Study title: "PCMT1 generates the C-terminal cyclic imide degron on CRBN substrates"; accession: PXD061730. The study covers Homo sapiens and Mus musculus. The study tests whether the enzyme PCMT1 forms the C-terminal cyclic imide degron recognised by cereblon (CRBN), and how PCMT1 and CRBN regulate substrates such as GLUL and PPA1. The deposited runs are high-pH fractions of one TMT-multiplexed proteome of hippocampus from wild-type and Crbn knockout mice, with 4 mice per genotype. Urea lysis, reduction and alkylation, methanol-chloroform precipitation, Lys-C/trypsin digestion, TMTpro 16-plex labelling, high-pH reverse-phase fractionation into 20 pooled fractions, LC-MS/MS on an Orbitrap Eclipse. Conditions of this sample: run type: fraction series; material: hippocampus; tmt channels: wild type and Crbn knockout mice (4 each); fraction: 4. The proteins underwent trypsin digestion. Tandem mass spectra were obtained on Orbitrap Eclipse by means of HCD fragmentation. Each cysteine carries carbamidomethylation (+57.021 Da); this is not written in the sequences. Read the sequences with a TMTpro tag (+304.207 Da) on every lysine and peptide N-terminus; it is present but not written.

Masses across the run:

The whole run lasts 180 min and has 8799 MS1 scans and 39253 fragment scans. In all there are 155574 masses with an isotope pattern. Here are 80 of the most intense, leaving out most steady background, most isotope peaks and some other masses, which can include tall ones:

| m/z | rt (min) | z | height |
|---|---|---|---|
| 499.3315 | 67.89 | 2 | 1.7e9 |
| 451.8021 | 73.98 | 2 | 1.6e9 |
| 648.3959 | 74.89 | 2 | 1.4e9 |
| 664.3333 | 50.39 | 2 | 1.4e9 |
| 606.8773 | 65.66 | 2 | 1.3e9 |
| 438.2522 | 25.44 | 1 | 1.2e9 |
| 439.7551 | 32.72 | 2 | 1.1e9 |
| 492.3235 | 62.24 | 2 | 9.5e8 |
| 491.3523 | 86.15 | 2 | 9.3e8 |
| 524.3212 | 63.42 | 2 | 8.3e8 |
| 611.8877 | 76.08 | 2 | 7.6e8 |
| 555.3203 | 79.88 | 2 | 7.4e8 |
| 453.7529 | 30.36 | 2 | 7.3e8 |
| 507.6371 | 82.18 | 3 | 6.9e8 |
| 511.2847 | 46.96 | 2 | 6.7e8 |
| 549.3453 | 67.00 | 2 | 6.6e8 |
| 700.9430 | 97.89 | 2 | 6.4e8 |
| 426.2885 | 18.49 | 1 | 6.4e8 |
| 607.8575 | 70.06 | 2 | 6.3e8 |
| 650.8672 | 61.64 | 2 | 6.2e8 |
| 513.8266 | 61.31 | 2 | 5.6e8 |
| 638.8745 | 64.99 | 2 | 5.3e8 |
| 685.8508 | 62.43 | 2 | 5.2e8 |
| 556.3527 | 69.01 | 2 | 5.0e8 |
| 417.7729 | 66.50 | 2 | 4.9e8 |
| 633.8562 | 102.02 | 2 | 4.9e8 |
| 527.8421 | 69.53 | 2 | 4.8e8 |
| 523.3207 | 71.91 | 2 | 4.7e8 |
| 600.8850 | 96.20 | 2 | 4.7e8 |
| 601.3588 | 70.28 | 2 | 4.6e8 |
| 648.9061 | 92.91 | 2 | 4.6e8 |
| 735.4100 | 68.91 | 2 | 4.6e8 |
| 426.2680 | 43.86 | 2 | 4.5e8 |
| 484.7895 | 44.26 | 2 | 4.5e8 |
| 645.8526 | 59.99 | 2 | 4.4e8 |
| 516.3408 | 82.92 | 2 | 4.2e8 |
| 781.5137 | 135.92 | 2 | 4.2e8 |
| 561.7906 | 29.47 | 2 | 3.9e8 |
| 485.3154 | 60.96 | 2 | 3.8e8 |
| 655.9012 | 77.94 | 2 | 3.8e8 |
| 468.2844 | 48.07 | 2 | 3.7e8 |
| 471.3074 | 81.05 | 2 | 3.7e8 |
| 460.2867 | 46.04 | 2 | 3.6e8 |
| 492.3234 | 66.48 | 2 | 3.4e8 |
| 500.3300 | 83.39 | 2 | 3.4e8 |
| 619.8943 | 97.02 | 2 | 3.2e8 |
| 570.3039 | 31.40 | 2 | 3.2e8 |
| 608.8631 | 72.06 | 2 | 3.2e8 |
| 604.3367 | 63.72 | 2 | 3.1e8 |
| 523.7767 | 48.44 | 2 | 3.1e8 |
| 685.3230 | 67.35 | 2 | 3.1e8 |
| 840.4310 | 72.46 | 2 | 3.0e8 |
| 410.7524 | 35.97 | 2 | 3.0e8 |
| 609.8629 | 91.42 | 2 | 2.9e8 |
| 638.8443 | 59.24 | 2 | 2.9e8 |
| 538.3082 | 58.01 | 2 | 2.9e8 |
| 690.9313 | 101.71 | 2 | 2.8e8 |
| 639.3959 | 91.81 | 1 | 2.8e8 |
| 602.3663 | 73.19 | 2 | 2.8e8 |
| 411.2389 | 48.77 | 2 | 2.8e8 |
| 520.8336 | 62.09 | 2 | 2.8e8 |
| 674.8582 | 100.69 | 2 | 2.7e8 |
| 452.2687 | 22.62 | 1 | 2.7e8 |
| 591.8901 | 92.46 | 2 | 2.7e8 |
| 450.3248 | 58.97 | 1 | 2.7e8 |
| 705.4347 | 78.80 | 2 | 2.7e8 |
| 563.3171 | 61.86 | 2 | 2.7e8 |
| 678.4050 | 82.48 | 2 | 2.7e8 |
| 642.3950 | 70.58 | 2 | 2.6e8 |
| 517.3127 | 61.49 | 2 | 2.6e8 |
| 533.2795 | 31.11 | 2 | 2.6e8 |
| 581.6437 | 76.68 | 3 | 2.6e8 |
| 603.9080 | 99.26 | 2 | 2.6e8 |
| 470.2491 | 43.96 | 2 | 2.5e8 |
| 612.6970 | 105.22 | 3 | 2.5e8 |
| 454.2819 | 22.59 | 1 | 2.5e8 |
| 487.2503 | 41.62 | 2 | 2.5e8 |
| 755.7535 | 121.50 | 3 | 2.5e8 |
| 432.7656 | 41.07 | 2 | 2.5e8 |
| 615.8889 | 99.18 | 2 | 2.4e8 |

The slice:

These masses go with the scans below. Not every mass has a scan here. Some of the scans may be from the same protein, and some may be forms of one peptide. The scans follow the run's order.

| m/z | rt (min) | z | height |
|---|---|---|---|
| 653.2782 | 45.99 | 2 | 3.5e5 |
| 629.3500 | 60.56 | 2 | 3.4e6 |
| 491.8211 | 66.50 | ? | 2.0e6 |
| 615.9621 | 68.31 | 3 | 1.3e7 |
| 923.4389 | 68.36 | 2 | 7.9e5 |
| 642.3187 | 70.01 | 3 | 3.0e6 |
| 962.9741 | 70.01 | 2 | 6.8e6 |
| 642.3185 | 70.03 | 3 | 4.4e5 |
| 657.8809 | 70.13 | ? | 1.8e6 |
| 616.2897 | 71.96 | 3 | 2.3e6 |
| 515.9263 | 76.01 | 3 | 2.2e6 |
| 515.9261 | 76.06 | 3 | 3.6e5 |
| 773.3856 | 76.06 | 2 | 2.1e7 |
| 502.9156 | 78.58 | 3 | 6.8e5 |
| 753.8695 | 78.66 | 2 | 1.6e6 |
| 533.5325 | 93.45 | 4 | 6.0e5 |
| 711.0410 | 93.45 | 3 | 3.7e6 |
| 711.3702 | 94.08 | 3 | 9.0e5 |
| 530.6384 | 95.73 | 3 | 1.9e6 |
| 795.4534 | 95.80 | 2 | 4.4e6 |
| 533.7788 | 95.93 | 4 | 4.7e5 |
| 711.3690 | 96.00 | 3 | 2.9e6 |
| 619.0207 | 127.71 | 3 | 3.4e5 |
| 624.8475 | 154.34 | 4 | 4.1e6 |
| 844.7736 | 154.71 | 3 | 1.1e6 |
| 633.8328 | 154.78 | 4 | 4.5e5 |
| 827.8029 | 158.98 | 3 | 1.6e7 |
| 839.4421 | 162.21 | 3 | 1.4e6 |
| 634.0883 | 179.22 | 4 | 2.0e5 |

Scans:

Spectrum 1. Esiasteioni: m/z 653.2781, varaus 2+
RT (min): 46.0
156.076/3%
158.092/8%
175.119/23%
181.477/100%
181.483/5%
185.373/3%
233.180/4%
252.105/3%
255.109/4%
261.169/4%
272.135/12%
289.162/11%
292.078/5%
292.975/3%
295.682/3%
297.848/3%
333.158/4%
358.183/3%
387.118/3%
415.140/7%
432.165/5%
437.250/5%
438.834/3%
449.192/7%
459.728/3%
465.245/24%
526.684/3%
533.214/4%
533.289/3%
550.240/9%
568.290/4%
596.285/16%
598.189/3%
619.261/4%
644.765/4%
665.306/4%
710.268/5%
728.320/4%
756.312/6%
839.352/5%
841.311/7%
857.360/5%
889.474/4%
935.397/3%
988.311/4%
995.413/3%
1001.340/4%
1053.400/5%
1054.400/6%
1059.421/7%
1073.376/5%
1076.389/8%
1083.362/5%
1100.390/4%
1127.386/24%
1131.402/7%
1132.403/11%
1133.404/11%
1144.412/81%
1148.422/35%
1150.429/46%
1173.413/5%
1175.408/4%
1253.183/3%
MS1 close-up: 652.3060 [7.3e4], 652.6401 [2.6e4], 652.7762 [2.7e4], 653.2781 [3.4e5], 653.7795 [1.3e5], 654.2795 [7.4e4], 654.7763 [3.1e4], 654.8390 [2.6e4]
Likeliest peptide: CMCTCNR - 99%
Protein: Isoform 3 of Mitochondrial Rho GTPase 1 (Rhot1, Q8BG51-3) (or a close relative)
Matched peaks: y1-NH3 at 158.092 | y1 at 175.119 | y2-NH3 at 272.135 | y2 at 289.162 | y3-NH3 at 432.165 | a1 at 437.250 | y3 at 449.192 | b1 at 465.245 | y4-NH3 at 533.214 | y4 at 550.240 | a2 at 568.290 | b2 at 596.285 | precursor-NH3++ at 644.765 | y5 at 710.268 | a3 at 728.320 | b3 at 756.312 | b4-H2O at 839.352 | y6 at 841.311 | b4 at 857.360

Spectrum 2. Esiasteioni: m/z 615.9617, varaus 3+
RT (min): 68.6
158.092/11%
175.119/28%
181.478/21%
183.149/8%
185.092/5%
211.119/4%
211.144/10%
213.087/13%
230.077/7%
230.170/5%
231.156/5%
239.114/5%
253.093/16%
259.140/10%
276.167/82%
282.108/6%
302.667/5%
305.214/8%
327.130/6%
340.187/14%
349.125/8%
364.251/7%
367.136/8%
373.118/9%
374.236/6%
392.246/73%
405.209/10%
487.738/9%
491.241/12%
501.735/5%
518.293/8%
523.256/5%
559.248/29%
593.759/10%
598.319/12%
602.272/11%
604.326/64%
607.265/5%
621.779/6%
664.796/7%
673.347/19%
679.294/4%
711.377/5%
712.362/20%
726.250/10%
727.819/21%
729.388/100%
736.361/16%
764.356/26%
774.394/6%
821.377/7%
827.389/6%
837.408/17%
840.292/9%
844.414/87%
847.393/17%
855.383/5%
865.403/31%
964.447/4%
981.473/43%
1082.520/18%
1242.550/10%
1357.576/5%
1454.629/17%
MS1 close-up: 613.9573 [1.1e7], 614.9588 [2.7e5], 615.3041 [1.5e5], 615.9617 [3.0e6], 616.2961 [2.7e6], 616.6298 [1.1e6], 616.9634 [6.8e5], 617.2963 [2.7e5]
Likeliest peptide: SPDCTHDNPLETR - 99%
Protein: Sodium/potassium-transporting ATPase subunit alpha-3 (Atp1a3, Q6PIC6)
Matched peaks: y1-NH3 at 158.092 | y1 at 175.119 | int. PL-CO at 183.149 | int. PD-CO at 185.092 | int. TH-CO at 211.119 | int. PL at 211.144 | int. PD at 213.087 | int. DN at 230.077 | int. TH at 239.114 | int. HD at 253.093 | y2-NH3 at 259.140 | y2 at 276.167 | intact tag at 305.214 | int. DNP at 327.130 | int. PLE at 340.187 | a1 at 364.251 | int. HDN at 367.136 | int. PDC at 373.118 | b1 at 392.246 | y3 at 405.209 | y8++ at 491.241 | b6++ at 501.735 | y4 at 518.293 | b7++ at 559.248 | y5-NH3 at 598.319 | b3 at 604.326 | b8-H2O++ at 607.265 | y10++ at 621.779 | b9++ at 664.796 | y11++ at 679.294 | y6-H2O at 711.377 | y6-NH3 at 712.362 | int. PDCTHD at 726.250 | y12++ at 727.819 | y6 at 729.388 | a4 at 736.361 | b4 at 764.356 | y7-NH3 at 827.389 | a5 at 837.408 | y7 at 844.414 | b5-H2O at 847.393 | b5 at 865.403 | y8-NH3 at 964.447 | y8 at 981.473 | y9 at 1082.520 | y10 at 1242.550 | y11 at 1357.576 | y12 at 1454.629

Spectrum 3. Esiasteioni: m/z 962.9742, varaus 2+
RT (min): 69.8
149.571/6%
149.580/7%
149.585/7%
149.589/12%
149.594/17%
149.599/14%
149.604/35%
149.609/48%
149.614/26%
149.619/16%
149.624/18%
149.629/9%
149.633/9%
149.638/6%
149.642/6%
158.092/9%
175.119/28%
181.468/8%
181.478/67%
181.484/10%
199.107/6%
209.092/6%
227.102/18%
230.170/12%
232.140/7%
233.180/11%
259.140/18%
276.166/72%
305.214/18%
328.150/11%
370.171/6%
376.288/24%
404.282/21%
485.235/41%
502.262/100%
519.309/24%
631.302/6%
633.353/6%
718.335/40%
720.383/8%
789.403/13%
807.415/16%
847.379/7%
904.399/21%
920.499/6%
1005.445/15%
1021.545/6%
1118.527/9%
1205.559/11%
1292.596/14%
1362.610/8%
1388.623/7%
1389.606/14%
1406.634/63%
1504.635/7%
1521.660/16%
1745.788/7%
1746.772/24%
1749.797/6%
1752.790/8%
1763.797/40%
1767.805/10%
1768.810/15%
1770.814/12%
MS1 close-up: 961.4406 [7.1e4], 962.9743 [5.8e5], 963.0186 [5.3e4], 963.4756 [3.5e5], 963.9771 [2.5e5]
Likeliest peptide: VDNSSLTGESEPQ(deam)TR - 98%
Protein: Sodium/potassium-transporting ATPase subunit alpha-3 (Atp1a3, Q6PIC6) (or a close relative)
Matched peaks: y1-NH3 at 158.092 | y1 at 175.119 | int. EP-CO at 199.107 | int. EP-H2O at 209.092 | int. EP at 227.102 | y2-NH3 at 259.140 | y2 at 276.166 | intact tag at 305.214 | int. PQ(deam)T at 328.150 | a1 at 376.288 | b1 at 404.282 | y4-NH3 at 485.235 | y4 at 502.262 | b2 at 519.309 | y5 at 631.302 | b3 at 633.353 | y6 at 718.335 | b4 at 720.383 | b5-H2O at 789.403 | b5 at 807.415 | y7 at 847.379 | y8 at 904.399 | b6 at 920.499 | y9 at 1005.445 | b7 at 1021.545 | y10 at 1118.527 | y11 at 1205.559 | y12 at 1292.596 | y13-H2O at 1388.623 | y13-NH3 at 1389.606 | y13 at 1406.634 | y14-NH3 at 1504.635 | y14 at 1521.660

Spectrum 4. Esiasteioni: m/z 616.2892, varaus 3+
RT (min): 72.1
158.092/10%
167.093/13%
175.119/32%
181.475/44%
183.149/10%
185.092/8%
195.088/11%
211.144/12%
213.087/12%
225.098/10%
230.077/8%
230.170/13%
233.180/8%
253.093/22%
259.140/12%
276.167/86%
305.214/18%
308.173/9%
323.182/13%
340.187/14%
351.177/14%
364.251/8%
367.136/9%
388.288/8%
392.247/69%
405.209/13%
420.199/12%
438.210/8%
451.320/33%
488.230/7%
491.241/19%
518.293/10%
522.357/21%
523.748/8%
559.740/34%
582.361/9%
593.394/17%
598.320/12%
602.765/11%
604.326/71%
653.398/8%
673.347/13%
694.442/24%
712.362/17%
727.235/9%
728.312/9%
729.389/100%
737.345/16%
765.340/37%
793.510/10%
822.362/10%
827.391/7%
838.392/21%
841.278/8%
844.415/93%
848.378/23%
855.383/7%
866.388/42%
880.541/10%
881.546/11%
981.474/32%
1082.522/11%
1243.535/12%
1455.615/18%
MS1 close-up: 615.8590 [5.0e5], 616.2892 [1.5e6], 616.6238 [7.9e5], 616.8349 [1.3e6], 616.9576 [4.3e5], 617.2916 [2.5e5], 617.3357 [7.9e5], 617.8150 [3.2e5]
Likeliest peptide: not identified

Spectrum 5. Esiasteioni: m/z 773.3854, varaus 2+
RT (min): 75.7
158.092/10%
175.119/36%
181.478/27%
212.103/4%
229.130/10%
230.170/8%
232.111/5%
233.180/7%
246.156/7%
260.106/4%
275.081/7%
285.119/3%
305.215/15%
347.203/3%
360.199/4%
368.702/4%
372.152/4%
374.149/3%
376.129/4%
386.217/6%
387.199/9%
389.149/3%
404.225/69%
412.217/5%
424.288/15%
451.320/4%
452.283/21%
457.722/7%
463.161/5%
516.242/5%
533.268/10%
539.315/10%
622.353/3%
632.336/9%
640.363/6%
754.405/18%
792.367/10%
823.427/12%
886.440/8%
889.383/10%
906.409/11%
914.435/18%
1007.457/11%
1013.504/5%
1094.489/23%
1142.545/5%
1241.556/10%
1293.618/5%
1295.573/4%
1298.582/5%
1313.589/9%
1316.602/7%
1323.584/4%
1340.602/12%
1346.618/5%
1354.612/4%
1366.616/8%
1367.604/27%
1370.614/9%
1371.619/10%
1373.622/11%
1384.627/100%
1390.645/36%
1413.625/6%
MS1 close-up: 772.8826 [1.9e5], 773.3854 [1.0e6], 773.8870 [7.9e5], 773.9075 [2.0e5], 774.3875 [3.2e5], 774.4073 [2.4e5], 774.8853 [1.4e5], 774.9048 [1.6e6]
Likeliest peptide: FSTNCVEGTAR - 99%
Protein: Sodium/potassium-transporting ATPase subunit alpha-3 (Atp1a3, Q6PIC6) (or a close relative)
Matched peaks: y1-NH3 at 158.092 | y1 at 175.119 | y2-NH3 at 229.130 | int. CV-CO at 232.111 | y2 at 246.156 | int. CV at 260.106 | int. NC at 275.081 | intact tag at 305.215 | y3 at 347.203 | int. NCV at 374.149 | int. TNC at 376.129 | y4-H2O at 386.217 | y4-NH3 at 387.199 | int. CVE at 389.149 | y4 at 404.225 | a1 at 424.288 | b1 at 452.283 | int. STNC at 463.161 | y5-NH3 at 516.242 | y5 at 533.268 | b2 at 539.315 | b3-H2O at 622.353 | y6 at 632.336 | b3 at 640.363 | b4 at 754.405 | y7 at 792.367 | a5 at 886.440 | y8-NH3 at 889.383 | y8 at 906.409 | b5 at 914.435 | y9 at 1007.457 | b6 at 1013.504 | y10 at 1094.489 | b7 at 1142.545

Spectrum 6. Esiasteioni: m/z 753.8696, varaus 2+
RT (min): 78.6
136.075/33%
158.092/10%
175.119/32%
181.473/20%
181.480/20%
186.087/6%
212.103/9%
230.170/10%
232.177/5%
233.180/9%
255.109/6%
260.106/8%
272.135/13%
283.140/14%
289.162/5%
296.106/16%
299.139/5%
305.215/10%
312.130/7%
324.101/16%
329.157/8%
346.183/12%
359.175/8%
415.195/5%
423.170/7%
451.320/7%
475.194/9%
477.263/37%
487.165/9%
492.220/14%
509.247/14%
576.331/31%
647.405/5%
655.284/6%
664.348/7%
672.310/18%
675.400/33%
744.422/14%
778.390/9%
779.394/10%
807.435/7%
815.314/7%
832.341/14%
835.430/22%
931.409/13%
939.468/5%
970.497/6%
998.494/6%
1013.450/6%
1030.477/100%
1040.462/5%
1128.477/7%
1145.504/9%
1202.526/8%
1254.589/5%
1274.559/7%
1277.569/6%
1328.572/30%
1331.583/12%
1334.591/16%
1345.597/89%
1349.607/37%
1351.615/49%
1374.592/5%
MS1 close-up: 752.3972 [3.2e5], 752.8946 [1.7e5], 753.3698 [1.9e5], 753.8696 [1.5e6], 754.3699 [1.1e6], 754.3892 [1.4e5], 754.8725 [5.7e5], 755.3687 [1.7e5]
Likeliest peptide: GDVVCYYGNR - 99%
Protein: Transport and Golgi organization 2 homolog (Tango2, P54797)
Matched peaks: Y immonium at 136.075 | y1-NH3 at 158.092 | y1 at 175.119 | int. VC at 260.106 | y2-NH3 at 272.135 | y2 at 289.162 | int. CY-CO at 296.106 | intact tag at 305.215 | int. CY at 324.101 | y3-NH3 at 329.157 | y3 at 346.183 | int. VVC at 359.175 | int. VCY at 423.170 | b2 at 477.263 | int. CYY at 487.165 | y4-NH3 at 492.220 | y4 at 509.247 | b3 at 576.331 | a4 at 647.405 | y5-NH3 at 655.284 | y5 at 672.310 | b4 at 675.400 | a5 at 807.435 | y6-NH3 at 815.314 | y6 at 832.341 | b5 at 835.430 | y7 at 931.409 | a6 at 970.497 | b6 at 998.494 | y8-NH3 at 1013.450 | y8 at 1030.477 | y9-NH3 at 1128.477 | y9 at 1145.504

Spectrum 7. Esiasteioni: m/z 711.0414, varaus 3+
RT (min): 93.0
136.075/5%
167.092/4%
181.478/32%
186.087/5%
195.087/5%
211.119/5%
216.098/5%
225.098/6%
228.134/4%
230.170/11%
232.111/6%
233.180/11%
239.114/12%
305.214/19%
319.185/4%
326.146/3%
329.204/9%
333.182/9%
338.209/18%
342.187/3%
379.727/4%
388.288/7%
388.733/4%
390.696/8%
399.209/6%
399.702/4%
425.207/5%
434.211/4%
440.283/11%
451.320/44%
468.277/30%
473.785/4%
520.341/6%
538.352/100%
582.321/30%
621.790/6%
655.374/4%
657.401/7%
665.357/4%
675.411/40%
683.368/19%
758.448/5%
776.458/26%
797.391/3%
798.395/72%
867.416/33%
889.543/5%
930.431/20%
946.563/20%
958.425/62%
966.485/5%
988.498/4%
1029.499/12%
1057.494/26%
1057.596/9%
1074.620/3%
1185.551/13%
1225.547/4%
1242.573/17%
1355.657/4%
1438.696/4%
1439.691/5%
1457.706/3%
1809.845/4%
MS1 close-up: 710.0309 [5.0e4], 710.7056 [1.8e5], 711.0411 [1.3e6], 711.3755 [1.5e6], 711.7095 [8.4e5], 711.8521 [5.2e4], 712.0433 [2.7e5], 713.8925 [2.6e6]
Likeliest peptide: YNTDCVQGLTHSK - 99%
Protein: Sodium/potassium-transporting ATPase subunit alpha-3 (Atp1a3, Q6PIC6)
Matched peaks: Y immonium at 136.075 | int. QG at 186.087 | int. TH-CO at 211.119 | int. NT at 216.098 | int. HS at 225.098 | int. VQ at 228.134 | int. TH at 239.114 | intact tag at 305.214 | int. THS at 326.146 | y3-H2O++ at 329.204 | y3++ at 338.209 | y4-H2O++ at 379.727 | y4++ at 388.733 | a1 at 440.283 | y1 at 451.320 | b1 at 468.277 | y6++ at 473.785 | y2-H2O at 520.341 | y2 at 538.352 | b2 at 582.321 | a3 at 655.374 | y3-H2O at 657.401 | b3-H2O at 665.357 | y3 at 675.411 | b3 at 683.368 | y4-H2O at 758.448 | y4 at 776.458 | b11++ at 797.391 | b4 at 798.395 | y5 at 889.543 | a5 at 930.431 | y6 at 946.563 | b5 at 958.425 | a6 at 1029.499 | b6 at 1057.494 | y7-NH3 at 1057.596 | y7 at 1074.620 | b7 at 1185.551 | b8-NH3 at 1225.547 | b8 at 1242.573 | b9 at 1355.657 | b10-H2O at 1438.696 | b10-NH3 at 1439.691

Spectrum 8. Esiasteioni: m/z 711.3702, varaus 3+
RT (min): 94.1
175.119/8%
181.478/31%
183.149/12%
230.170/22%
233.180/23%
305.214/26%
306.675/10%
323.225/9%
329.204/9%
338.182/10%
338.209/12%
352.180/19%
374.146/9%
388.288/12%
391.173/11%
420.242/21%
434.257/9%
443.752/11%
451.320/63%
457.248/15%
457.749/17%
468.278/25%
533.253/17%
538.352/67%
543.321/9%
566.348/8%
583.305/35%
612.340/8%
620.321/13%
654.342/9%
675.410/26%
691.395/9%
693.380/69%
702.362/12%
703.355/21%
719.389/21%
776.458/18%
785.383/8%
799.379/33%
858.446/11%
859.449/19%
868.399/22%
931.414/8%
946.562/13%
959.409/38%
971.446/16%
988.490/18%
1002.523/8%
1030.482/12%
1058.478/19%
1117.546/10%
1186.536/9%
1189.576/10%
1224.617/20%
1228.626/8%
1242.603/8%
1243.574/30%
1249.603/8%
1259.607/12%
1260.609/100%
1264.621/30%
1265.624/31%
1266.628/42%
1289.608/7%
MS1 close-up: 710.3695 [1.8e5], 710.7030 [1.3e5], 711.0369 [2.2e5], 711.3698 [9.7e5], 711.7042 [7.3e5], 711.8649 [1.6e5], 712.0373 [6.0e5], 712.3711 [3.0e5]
Relative to scan 7, the neutral mass is about 0.99 Da heavier. Recurring here: that scan's b1, y1, y2, y3, y3++, y4 and y6. Moved by the same mass: scan 7's b2 to 583.305, b4 to 799.379, b5 to 959.409, b6 to 1058.478, b7 to 1186.536.
Likeliest peptide: YN(deam)TDCVQGLTHSK - 99%
Protein: Sodium/potassium-transporting ATPase subunit alpha-3 (Atp1a3, Q6PIC6)
Matched peaks: intact tag at 305.214 | y3-H2O++ at 329.204 | y3++ at 338.209 | y1 at 451.320 | b1 at 468.278 | y2 at 538.352 | b2 at 583.305 | y3 at 675.410 | y4 at 776.458 | b4 at 799.379 | a5 at 931.414 | y6 at 946.562 | b5 at 959.409 | a6 at 1030.482 | b6 at 1058.478 | b7 at 1186.536

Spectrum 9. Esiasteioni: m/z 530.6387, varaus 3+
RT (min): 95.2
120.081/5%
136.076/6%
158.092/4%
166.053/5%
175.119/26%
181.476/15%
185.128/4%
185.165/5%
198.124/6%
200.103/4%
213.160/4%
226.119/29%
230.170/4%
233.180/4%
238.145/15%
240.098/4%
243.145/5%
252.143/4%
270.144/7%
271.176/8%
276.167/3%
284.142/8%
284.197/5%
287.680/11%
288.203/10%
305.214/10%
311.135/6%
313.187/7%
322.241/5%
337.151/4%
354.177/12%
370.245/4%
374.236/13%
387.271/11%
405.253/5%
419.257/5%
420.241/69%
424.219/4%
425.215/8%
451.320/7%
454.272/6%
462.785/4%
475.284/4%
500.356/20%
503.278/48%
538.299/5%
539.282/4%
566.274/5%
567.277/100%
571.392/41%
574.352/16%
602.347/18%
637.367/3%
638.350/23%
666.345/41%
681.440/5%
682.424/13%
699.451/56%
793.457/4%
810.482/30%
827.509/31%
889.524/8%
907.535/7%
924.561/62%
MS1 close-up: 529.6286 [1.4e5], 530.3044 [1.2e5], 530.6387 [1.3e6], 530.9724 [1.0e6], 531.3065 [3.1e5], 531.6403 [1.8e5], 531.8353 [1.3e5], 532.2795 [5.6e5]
Likeliest peptide: N(deam)M(ox)VPQQALVIR - 99%
Protein: Sodium/potassium-transporting ATPase subunit alpha-3 (Atp1a3, Q6PIC6) (or a close relative)
Matched peaks: y1-NH3 at 158.092 | y1 at 175.119 | int. AL at 185.128 | int. LV-CO at 185.165 | int. PQ-CO at 198.124 | int. QA at 200.103 | int. LV at 213.160 | int. PQ at 226.119 | y2-NH3 at 271.176 | int. ALV at 284.197 | y2 at 288.203 | intact tag at 305.214 | int. QAL at 313.187 | int. PQQ at 354.177 | y3-NH3 at 370.245 | y3 at 387.271 | b1 at 420.241 | int. PQQA at 425.215 | y8-NH3++ at 454.272 | y8++ at 462.785 | y4 at 500.356 | b2-CH4SO at 503.278 | int. PQQAL at 538.299 | a2 at 539.282 | b2 at 567.277 | y5 at 571.392 | b3-CH4SO at 602.347 | int. PQQALV at 637.367 | a3 at 638.350 | b3 at 666.345 | y6-NH3 at 682.424 | y6 at 699.451 | y7-NH3 at 810.482 | y7 at 827.509 | y8-NH3 at 907.535 | y8 at 924.561

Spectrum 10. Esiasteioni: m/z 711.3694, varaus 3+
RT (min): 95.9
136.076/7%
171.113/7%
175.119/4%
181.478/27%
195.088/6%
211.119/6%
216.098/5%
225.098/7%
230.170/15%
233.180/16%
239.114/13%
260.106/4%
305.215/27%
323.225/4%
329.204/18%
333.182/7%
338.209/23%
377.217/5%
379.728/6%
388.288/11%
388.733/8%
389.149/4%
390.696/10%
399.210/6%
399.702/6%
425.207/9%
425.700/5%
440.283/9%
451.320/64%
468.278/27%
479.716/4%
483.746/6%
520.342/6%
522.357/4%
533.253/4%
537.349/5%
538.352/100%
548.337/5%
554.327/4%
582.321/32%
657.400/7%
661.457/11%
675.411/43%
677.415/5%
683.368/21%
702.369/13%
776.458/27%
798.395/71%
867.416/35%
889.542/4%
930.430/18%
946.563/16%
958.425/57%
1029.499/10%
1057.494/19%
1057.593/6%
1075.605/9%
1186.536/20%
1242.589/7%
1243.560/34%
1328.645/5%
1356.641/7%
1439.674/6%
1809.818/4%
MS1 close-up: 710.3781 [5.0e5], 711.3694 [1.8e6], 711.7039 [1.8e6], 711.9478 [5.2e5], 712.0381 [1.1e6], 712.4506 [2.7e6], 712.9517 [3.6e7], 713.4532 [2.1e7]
Same precursor as scan 8, but 2 min later. A modification may sit on another residue here, which would move the fragments between the two sites. The peaks in common include that scan's b1, b7, y1, y2, y3, y3++, y4 and y6.
Likeliest peptide: YNTDCVQ(deam)GLTHSK - 99%
Protein: Sodium/potassium-transporting ATPase subunit alpha-3 (Atp1a3, Q6PIC6)
Matched peaks: Y immonium at 136.076 | int. GL at 171.113 | int. TH-CO at 211.119 | int. NT at 216.098 | int. HS at 225.098 | int. TH at 239.114 | int. CV at 260.106 | intact tag at 305.215 | y3-H2O++ at 329.204 | y3++ at 338.209 | y4-H2O++ at 379.728 | y4++ at 388.733 | int. CVQ(deam) at 389.149 | a1 at 440.283 | y1 at 451.320 | b1 at 468.278 | y2-H2O at 520.342 | y2 at 538.352 | a2 at 554.327 | b2 at 582.321 | y3-H2O at 657.400 | y3 at 675.411 | b3 at 683.368 | y4 at 776.458 | b4 at 798.395 | y5 at 889.542 | a5 at 930.430 | y6 at 946.563 | b5 at 958.425 | a6 at 1029.499 | b6 at 1057.494 | y7-H2O at 1057.593 | y7 at 1075.605 | b7 at 1186.536 | b8 at 1243.560 | a9 at 1328.645 | b9 at 1356.641 | b10-H2O at 1439.674

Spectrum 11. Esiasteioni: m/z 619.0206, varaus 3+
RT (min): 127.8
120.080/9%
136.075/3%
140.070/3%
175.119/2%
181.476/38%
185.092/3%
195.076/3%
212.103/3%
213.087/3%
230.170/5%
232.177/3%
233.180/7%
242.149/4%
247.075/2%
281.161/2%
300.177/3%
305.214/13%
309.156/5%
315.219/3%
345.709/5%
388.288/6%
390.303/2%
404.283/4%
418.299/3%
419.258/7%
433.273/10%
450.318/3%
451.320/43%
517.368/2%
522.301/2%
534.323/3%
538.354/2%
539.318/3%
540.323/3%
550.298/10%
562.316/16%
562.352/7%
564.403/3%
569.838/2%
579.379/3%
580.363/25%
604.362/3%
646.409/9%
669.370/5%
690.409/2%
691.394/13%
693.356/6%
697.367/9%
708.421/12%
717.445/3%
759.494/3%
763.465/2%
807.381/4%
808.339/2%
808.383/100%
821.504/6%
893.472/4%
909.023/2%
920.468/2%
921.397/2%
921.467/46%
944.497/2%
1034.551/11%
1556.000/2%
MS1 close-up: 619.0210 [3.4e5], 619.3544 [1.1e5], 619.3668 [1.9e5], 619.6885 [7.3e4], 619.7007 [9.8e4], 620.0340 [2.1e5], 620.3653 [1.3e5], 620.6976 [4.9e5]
Likeliest peptide: QEMDLLLQEK - 99%
Protein: Zinc finger C4H2 domain-containing protein (Zc4h2, Q68FG0)
Matched peaks: int. LQ at 242.149 | int. MD at 247.075 | intact tag at 305.214 | y3-H2O++ at 345.709 | b1 at 433.273 | y1 at 451.320 | a2 at 534.323 | b2 at 562.316 | y2-H2O at 562.352 | y2 at 580.363 | y3-H2O at 690.409 | y3-NH3 at 691.394 | b3 at 693.356 | y3 at 708.421 | b4 at 808.383 | y4 at 821.504 | a5 at 893.472 | b5 at 921.467 | b6 at 1034.551

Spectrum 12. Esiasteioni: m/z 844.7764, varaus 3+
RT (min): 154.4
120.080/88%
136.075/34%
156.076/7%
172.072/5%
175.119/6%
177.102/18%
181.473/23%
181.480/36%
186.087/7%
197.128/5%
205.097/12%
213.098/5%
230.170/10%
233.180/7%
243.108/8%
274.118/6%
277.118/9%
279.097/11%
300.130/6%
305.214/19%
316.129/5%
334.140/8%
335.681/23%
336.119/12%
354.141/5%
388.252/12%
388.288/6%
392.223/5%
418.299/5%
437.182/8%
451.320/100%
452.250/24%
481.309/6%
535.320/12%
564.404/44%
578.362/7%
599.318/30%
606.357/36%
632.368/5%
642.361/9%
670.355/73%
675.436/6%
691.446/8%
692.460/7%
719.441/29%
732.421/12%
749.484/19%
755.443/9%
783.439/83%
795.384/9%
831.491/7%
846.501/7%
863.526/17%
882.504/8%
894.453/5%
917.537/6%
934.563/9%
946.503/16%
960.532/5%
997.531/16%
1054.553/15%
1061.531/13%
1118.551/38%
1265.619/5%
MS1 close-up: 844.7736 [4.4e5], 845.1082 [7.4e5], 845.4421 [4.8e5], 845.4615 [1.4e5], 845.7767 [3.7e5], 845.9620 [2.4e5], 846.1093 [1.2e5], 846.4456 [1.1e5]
Likeliest peptide: M(ox)FAIYDGFEGFANGQIK - 99%
Protein: ATP-dependent 6-phosphofructokinase, platelet type (Pfkp, Q9WUA3)
Matched peaks: F immonium at 120.080 | Y immonium at 136.075 | int. NG at 172.072 | int. GF-CO at 177.102 | int. AN at 186.087 | int. GF at 205.097 | int. ANG at 243.108 | int. FE at 277.118 | int. YD at 279.097 | int. NGQ at 300.130 | intact tag at 305.214 | int. GFE-H2O at 316.129 | int. GFE at 334.140 | int. YDG at 336.119 | y1 at 451.320 | b1 at 452.250 | b2-CH4SO at 535.320 | y2 at 564.404 | b2 at 599.318 | b3-CH4SO at 606.357 | a3 at 642.361 | b3 at 670.355 | y3-NH3 at 675.436 | y3 at 692.460 | b4-CH4SO at 719.441 | y4 at 749.484 | a4 at 755.443 | b4 at 783.439 | y5-NH3 at 846.501 | y5 at 863.526 | b5-CH4SO at 882.504 | y6-NH3 at 917.537 | y6 at 934.563 | b5 at 946.503 | b6-CH4SO at 997.531 | b7-CH4SO at 1054.553 | b6 at 1061.531 | b7 at 1118.551 | b8 at 1265.619

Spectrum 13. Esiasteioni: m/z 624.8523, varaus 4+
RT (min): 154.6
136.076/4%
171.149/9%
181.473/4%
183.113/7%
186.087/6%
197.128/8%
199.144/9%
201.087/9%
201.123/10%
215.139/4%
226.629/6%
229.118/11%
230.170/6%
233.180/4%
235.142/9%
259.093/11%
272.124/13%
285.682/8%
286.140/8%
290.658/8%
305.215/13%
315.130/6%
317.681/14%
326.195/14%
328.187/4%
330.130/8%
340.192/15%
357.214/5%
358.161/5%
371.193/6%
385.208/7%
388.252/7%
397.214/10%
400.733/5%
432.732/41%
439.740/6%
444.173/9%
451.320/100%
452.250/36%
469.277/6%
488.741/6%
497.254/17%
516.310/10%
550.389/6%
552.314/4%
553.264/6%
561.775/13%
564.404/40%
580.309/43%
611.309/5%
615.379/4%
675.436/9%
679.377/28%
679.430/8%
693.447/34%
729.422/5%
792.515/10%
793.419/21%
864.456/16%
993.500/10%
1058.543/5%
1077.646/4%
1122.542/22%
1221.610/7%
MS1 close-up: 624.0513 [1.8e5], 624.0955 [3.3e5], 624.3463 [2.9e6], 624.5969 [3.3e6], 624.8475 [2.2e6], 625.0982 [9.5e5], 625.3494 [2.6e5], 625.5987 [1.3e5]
Likeliest peptide: M(ox)QVNAEEVVVGDLVEIK - 99%
Protein: Sodium/potassium-transporting ATPase subunit alpha-3 (Atp1a3, Q6PIC6)
Matched peaks: int. VV-CO at 171.149 | int. NA at 186.087 | int. VV at 199.144 | int. AE at 201.087 | int. EV-CO at 201.123 | int. EV at 229.118 | int. EE at 259.093 | int. VGD at 272.124 | int. GDL at 286.140 | intact tag at 305.215 | int. NAE at 315.130 | int. EVV at 328.187 | int. AEE at 330.130 | int. EEV at 358.161 | int. VVGD at 371.193 | int. VGDL at 385.208 | y4-NH3++ at 388.252 | int. NAEE at 444.173 | y1 at 451.320 | b1 at 452.250 | b2-CH4SO at 516.310 | a2 at 552.314 | y2 at 564.404 | b2 at 580.309 | b3-CH4SO at 615.379 | y3-H2O at 675.436 | b3 at 679.377 | y3 at 693.447 | b4-CH4SO at 729.422 | y4 at 792.515 | b4 at 793.419 | b5 at 864.456 | b6 at 993.500 | b7-CH4SO at 1058.543 | y7 at 1077.646 | b7 at 1122.542 | b8 at 1221.610

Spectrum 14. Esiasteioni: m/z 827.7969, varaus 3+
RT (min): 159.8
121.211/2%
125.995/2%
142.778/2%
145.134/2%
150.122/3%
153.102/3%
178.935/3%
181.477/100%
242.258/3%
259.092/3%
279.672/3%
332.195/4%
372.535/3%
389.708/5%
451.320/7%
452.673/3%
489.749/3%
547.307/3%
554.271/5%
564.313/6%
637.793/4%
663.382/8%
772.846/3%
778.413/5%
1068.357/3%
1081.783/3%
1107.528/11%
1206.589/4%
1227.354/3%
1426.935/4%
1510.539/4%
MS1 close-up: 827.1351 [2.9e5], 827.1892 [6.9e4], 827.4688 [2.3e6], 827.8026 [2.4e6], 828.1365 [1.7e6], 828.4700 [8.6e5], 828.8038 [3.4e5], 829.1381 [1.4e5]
Against scan 13, the neutral mass is about 15.01 Da lighter. The peaks in common include scan 13's y1. Shifted by that mass: that scan's b4 to 778.413, b7 to 1107.528, b8 to 1206.589.
Likeliest peptide: MQVN(deam)AEEVVVGDLVEIK - 90%
Protein: Sodium/potassium-transporting ATPase subunit alpha-3 (Atp1a3, Q6PIC6)
Matched peaks: y1 at 451.320 | b2 at 564.313 | b3 at 663.382 | b4 at 778.413 | b7 at 1107.528 | b8 at 1206.589

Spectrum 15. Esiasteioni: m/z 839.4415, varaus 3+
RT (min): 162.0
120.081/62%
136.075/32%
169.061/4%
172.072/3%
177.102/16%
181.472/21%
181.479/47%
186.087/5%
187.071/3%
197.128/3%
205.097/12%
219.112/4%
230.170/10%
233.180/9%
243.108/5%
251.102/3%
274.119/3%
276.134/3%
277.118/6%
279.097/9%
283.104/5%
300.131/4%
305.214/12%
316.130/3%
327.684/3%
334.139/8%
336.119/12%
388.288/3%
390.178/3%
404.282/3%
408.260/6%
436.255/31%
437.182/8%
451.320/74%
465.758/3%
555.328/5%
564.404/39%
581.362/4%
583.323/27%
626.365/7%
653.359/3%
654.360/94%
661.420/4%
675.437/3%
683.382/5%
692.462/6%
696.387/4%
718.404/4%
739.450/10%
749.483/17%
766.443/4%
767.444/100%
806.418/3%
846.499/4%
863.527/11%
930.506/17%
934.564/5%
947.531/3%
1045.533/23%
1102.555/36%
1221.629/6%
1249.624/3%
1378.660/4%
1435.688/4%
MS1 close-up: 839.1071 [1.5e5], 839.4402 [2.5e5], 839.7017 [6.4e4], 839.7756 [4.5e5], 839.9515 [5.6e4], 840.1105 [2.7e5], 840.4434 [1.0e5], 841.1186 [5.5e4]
Compared with scan 12, the neutral mass is about 16.00 Da lighter. Recurring here: scan 12's y1, y2, y3, y4, y5 and y6. Moved by the same mass: that scan's b1 to 436.255, b2 to 583.323, b3 to 654.360, b4 to 767.444, b5 to 930.506.
Likeliest peptide: MFAIYDGFEGFANGQIK - 99%
Protein: ATP-dependent 6-phosphofructokinase, platelet type (Pfkp, Q9WUA3)
Matched peaks: F immonium at 120.081 | Y immonium at 136.075 | int. EG-H2O at 169.061 | int. NG at 172.072 | int. GF-CO at 177.102 | int. AN at 186.087 | int. EG at 187.071 | int. GF at 205.097 | int. FA at 219.112 | int. ANG at 243.108 | int. YD-CO at 251.102 | int. GFA at 276.134 | int. FE at 277.118 | int. YD at 279.097 | int. NGQ at 300.131 | intact tag at 305.214 | int. GFE-H2O at 316.130 | int. GFE at 334.139 | int. YDG at 336.119 | int. GFAN at 390.178 | a1 at 408.260 | b1 at 436.255 | y1 at 451.320 | a2 at 555.328 | y2 at 564.404 | b2 at 583.323 | a3 at 626.365 | b3 at 654.360 | y3-NH3 at 675.437 | y3 at 692.462 | a4 at 739.450 | y4 at 749.483 | b4 at 767.444 | y5-NH3 at 846.499 | y5 at 863.527 | b5 at 930.506 | y6 at 934.564 | b6 at 1045.533 | b7 at 1102.555 | a8 at 1221.629 | b8 at 1249.624 | b9 at 1378.660 | b10 at 1435.688

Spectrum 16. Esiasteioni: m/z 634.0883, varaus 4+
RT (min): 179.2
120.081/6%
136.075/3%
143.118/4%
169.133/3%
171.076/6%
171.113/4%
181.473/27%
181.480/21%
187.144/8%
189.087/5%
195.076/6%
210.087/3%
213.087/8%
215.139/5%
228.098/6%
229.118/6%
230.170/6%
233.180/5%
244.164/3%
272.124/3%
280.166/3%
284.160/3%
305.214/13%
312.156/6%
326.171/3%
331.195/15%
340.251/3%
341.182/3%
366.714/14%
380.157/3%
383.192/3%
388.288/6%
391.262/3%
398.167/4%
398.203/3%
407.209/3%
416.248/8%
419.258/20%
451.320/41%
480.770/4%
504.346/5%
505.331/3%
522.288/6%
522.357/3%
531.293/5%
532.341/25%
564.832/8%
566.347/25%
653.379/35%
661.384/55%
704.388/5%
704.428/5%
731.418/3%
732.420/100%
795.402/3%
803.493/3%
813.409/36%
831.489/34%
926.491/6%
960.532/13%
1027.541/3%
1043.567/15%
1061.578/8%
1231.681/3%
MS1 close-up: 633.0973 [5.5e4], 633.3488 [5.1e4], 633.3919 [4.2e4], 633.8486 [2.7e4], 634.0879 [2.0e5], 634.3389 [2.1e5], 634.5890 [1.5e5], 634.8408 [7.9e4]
Likeliest peptide: NLEAVETLGSTSTICSDK - 99%
Protein: Sodium/potassium-transporting ATPase subunit alpha-3 (Atp1a3, Q6PIC6) (or a close relative)
Matched peaks: int. AV-CO at 143.118 | int. ST-H2O at 171.076 | int. AV at 171.113 | int. TL-CO at 187.144 | int. ST at 189.087 | int. TL at 215.139 | int. VE at 229.118 | intact tag at 305.214 | a1 at 391.262 | y4-H2O++ at 398.203 | y4++ at 407.209 | b1 at 419.258 | y1 at 451.320 | a2 at 504.346 | b2 at 532.341 | y2 at 566.347 | y3 at 653.379 | b3 at 661.384 | a4 at 704.428 | b4 at 732.420 | y4-H2O at 795.402 | a5 at 803.493 | y4 at 813.409 | b5 at 831.489 | y5 at 926.491 | b6 at 960.532 | y6 at 1027.541 | b7-H2O at 1043.567 | b7 at 1061.578 | b9 at 1231.681

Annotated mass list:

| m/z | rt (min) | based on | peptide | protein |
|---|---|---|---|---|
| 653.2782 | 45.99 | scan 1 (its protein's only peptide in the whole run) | CMCTCNR | Rhot1 (or a close relative) (rests on one peptide) |
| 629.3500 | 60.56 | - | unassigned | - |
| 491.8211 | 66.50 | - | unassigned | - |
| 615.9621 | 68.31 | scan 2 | SPDCTHDNPLETR | Atp1a3 |
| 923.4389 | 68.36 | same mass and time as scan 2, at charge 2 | SPDCTHDNPLETR | Atp1a3 |
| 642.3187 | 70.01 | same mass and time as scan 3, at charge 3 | VDNSSLTGESEPQ(deam)TR | Atp1a3 (or a close relative) |
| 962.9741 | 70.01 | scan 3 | VDNSSLTGESEPQ(deam)TR | Atp1a3 (or a close relative) |
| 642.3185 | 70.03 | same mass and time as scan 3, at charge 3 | VDNSSLTGESEPQ(deam)TR | Atp1a3 (or a close relative) |
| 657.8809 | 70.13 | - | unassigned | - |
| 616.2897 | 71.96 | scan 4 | unassigned | - |
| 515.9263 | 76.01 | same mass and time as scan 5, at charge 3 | FSTNCVEGTAR | Atp1a3 (or a close relative) |
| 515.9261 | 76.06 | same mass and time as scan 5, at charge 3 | FSTNCVEGTAR | Atp1a3 (or a close relative) |
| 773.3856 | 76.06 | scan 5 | FSTNCVEGTAR | Atp1a3 (or a close relative) |
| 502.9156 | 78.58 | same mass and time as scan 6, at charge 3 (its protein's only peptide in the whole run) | GDVVCYYGNR | Tango2 (rests on one peptide) |
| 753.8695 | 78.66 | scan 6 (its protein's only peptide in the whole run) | GDVVCYYGNR | Tango2 (rests on one peptide) |
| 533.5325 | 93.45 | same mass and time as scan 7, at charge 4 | YNTDCVQGLTHSK | Atp1a3 |
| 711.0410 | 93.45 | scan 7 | YNTDCVQGLTHSK | Atp1a3 |
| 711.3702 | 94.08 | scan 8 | YN(deam)TDCVQGLTHSK | Atp1a3 |
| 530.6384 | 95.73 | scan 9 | N(deam)M(ox)VPQQALVIR | Atp1a3 (or a close relative) |
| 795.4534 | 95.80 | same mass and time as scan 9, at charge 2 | N(deam)M(ox)VPQQALVIR | Atp1a3 (or a close relative) |
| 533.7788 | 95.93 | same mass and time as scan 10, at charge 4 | YNTDCVQ(deam)GLTHSK | Atp1a3 |
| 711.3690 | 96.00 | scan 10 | YNTDCVQ(deam)GLTHSK | Atp1a3 |
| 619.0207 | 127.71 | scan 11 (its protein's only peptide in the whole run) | QEMDLLLQEK | Zc4h2 (rests on one peptide) |
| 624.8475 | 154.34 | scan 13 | M(ox)QVNAEEVVVGDLVEIK | Atp1a3 |
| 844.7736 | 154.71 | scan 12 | M(ox)FAIYDGFEGFANGQIK | Pfkp |
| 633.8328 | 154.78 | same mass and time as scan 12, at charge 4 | M(ox)FAIYDGFEGFANGQIK | Pfkp |
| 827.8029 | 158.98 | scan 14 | MQVN(deam)AEEVVVGDLVEIK | Atp1a3 |
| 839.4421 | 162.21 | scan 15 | MFAIYDGFEGFANGQIK | Pfkp |
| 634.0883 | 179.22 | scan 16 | NLEAVETLGSTSTICSDK | Atp1a3 (or a close relative) |

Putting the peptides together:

- Scans 2, 3, 5, 7, 8, 9, 10, 13, 14 and 16: 7 peptides of Sodium/potassium-transporting ATPase subunit alpha-3 (Atp1a3, Q6PIC6). These scans cover residues 45-57, 153-163, 168-184, 203-230, 235-245 and 350-367 of its 1013 residues. 4 of the peptides could also come from a close relative.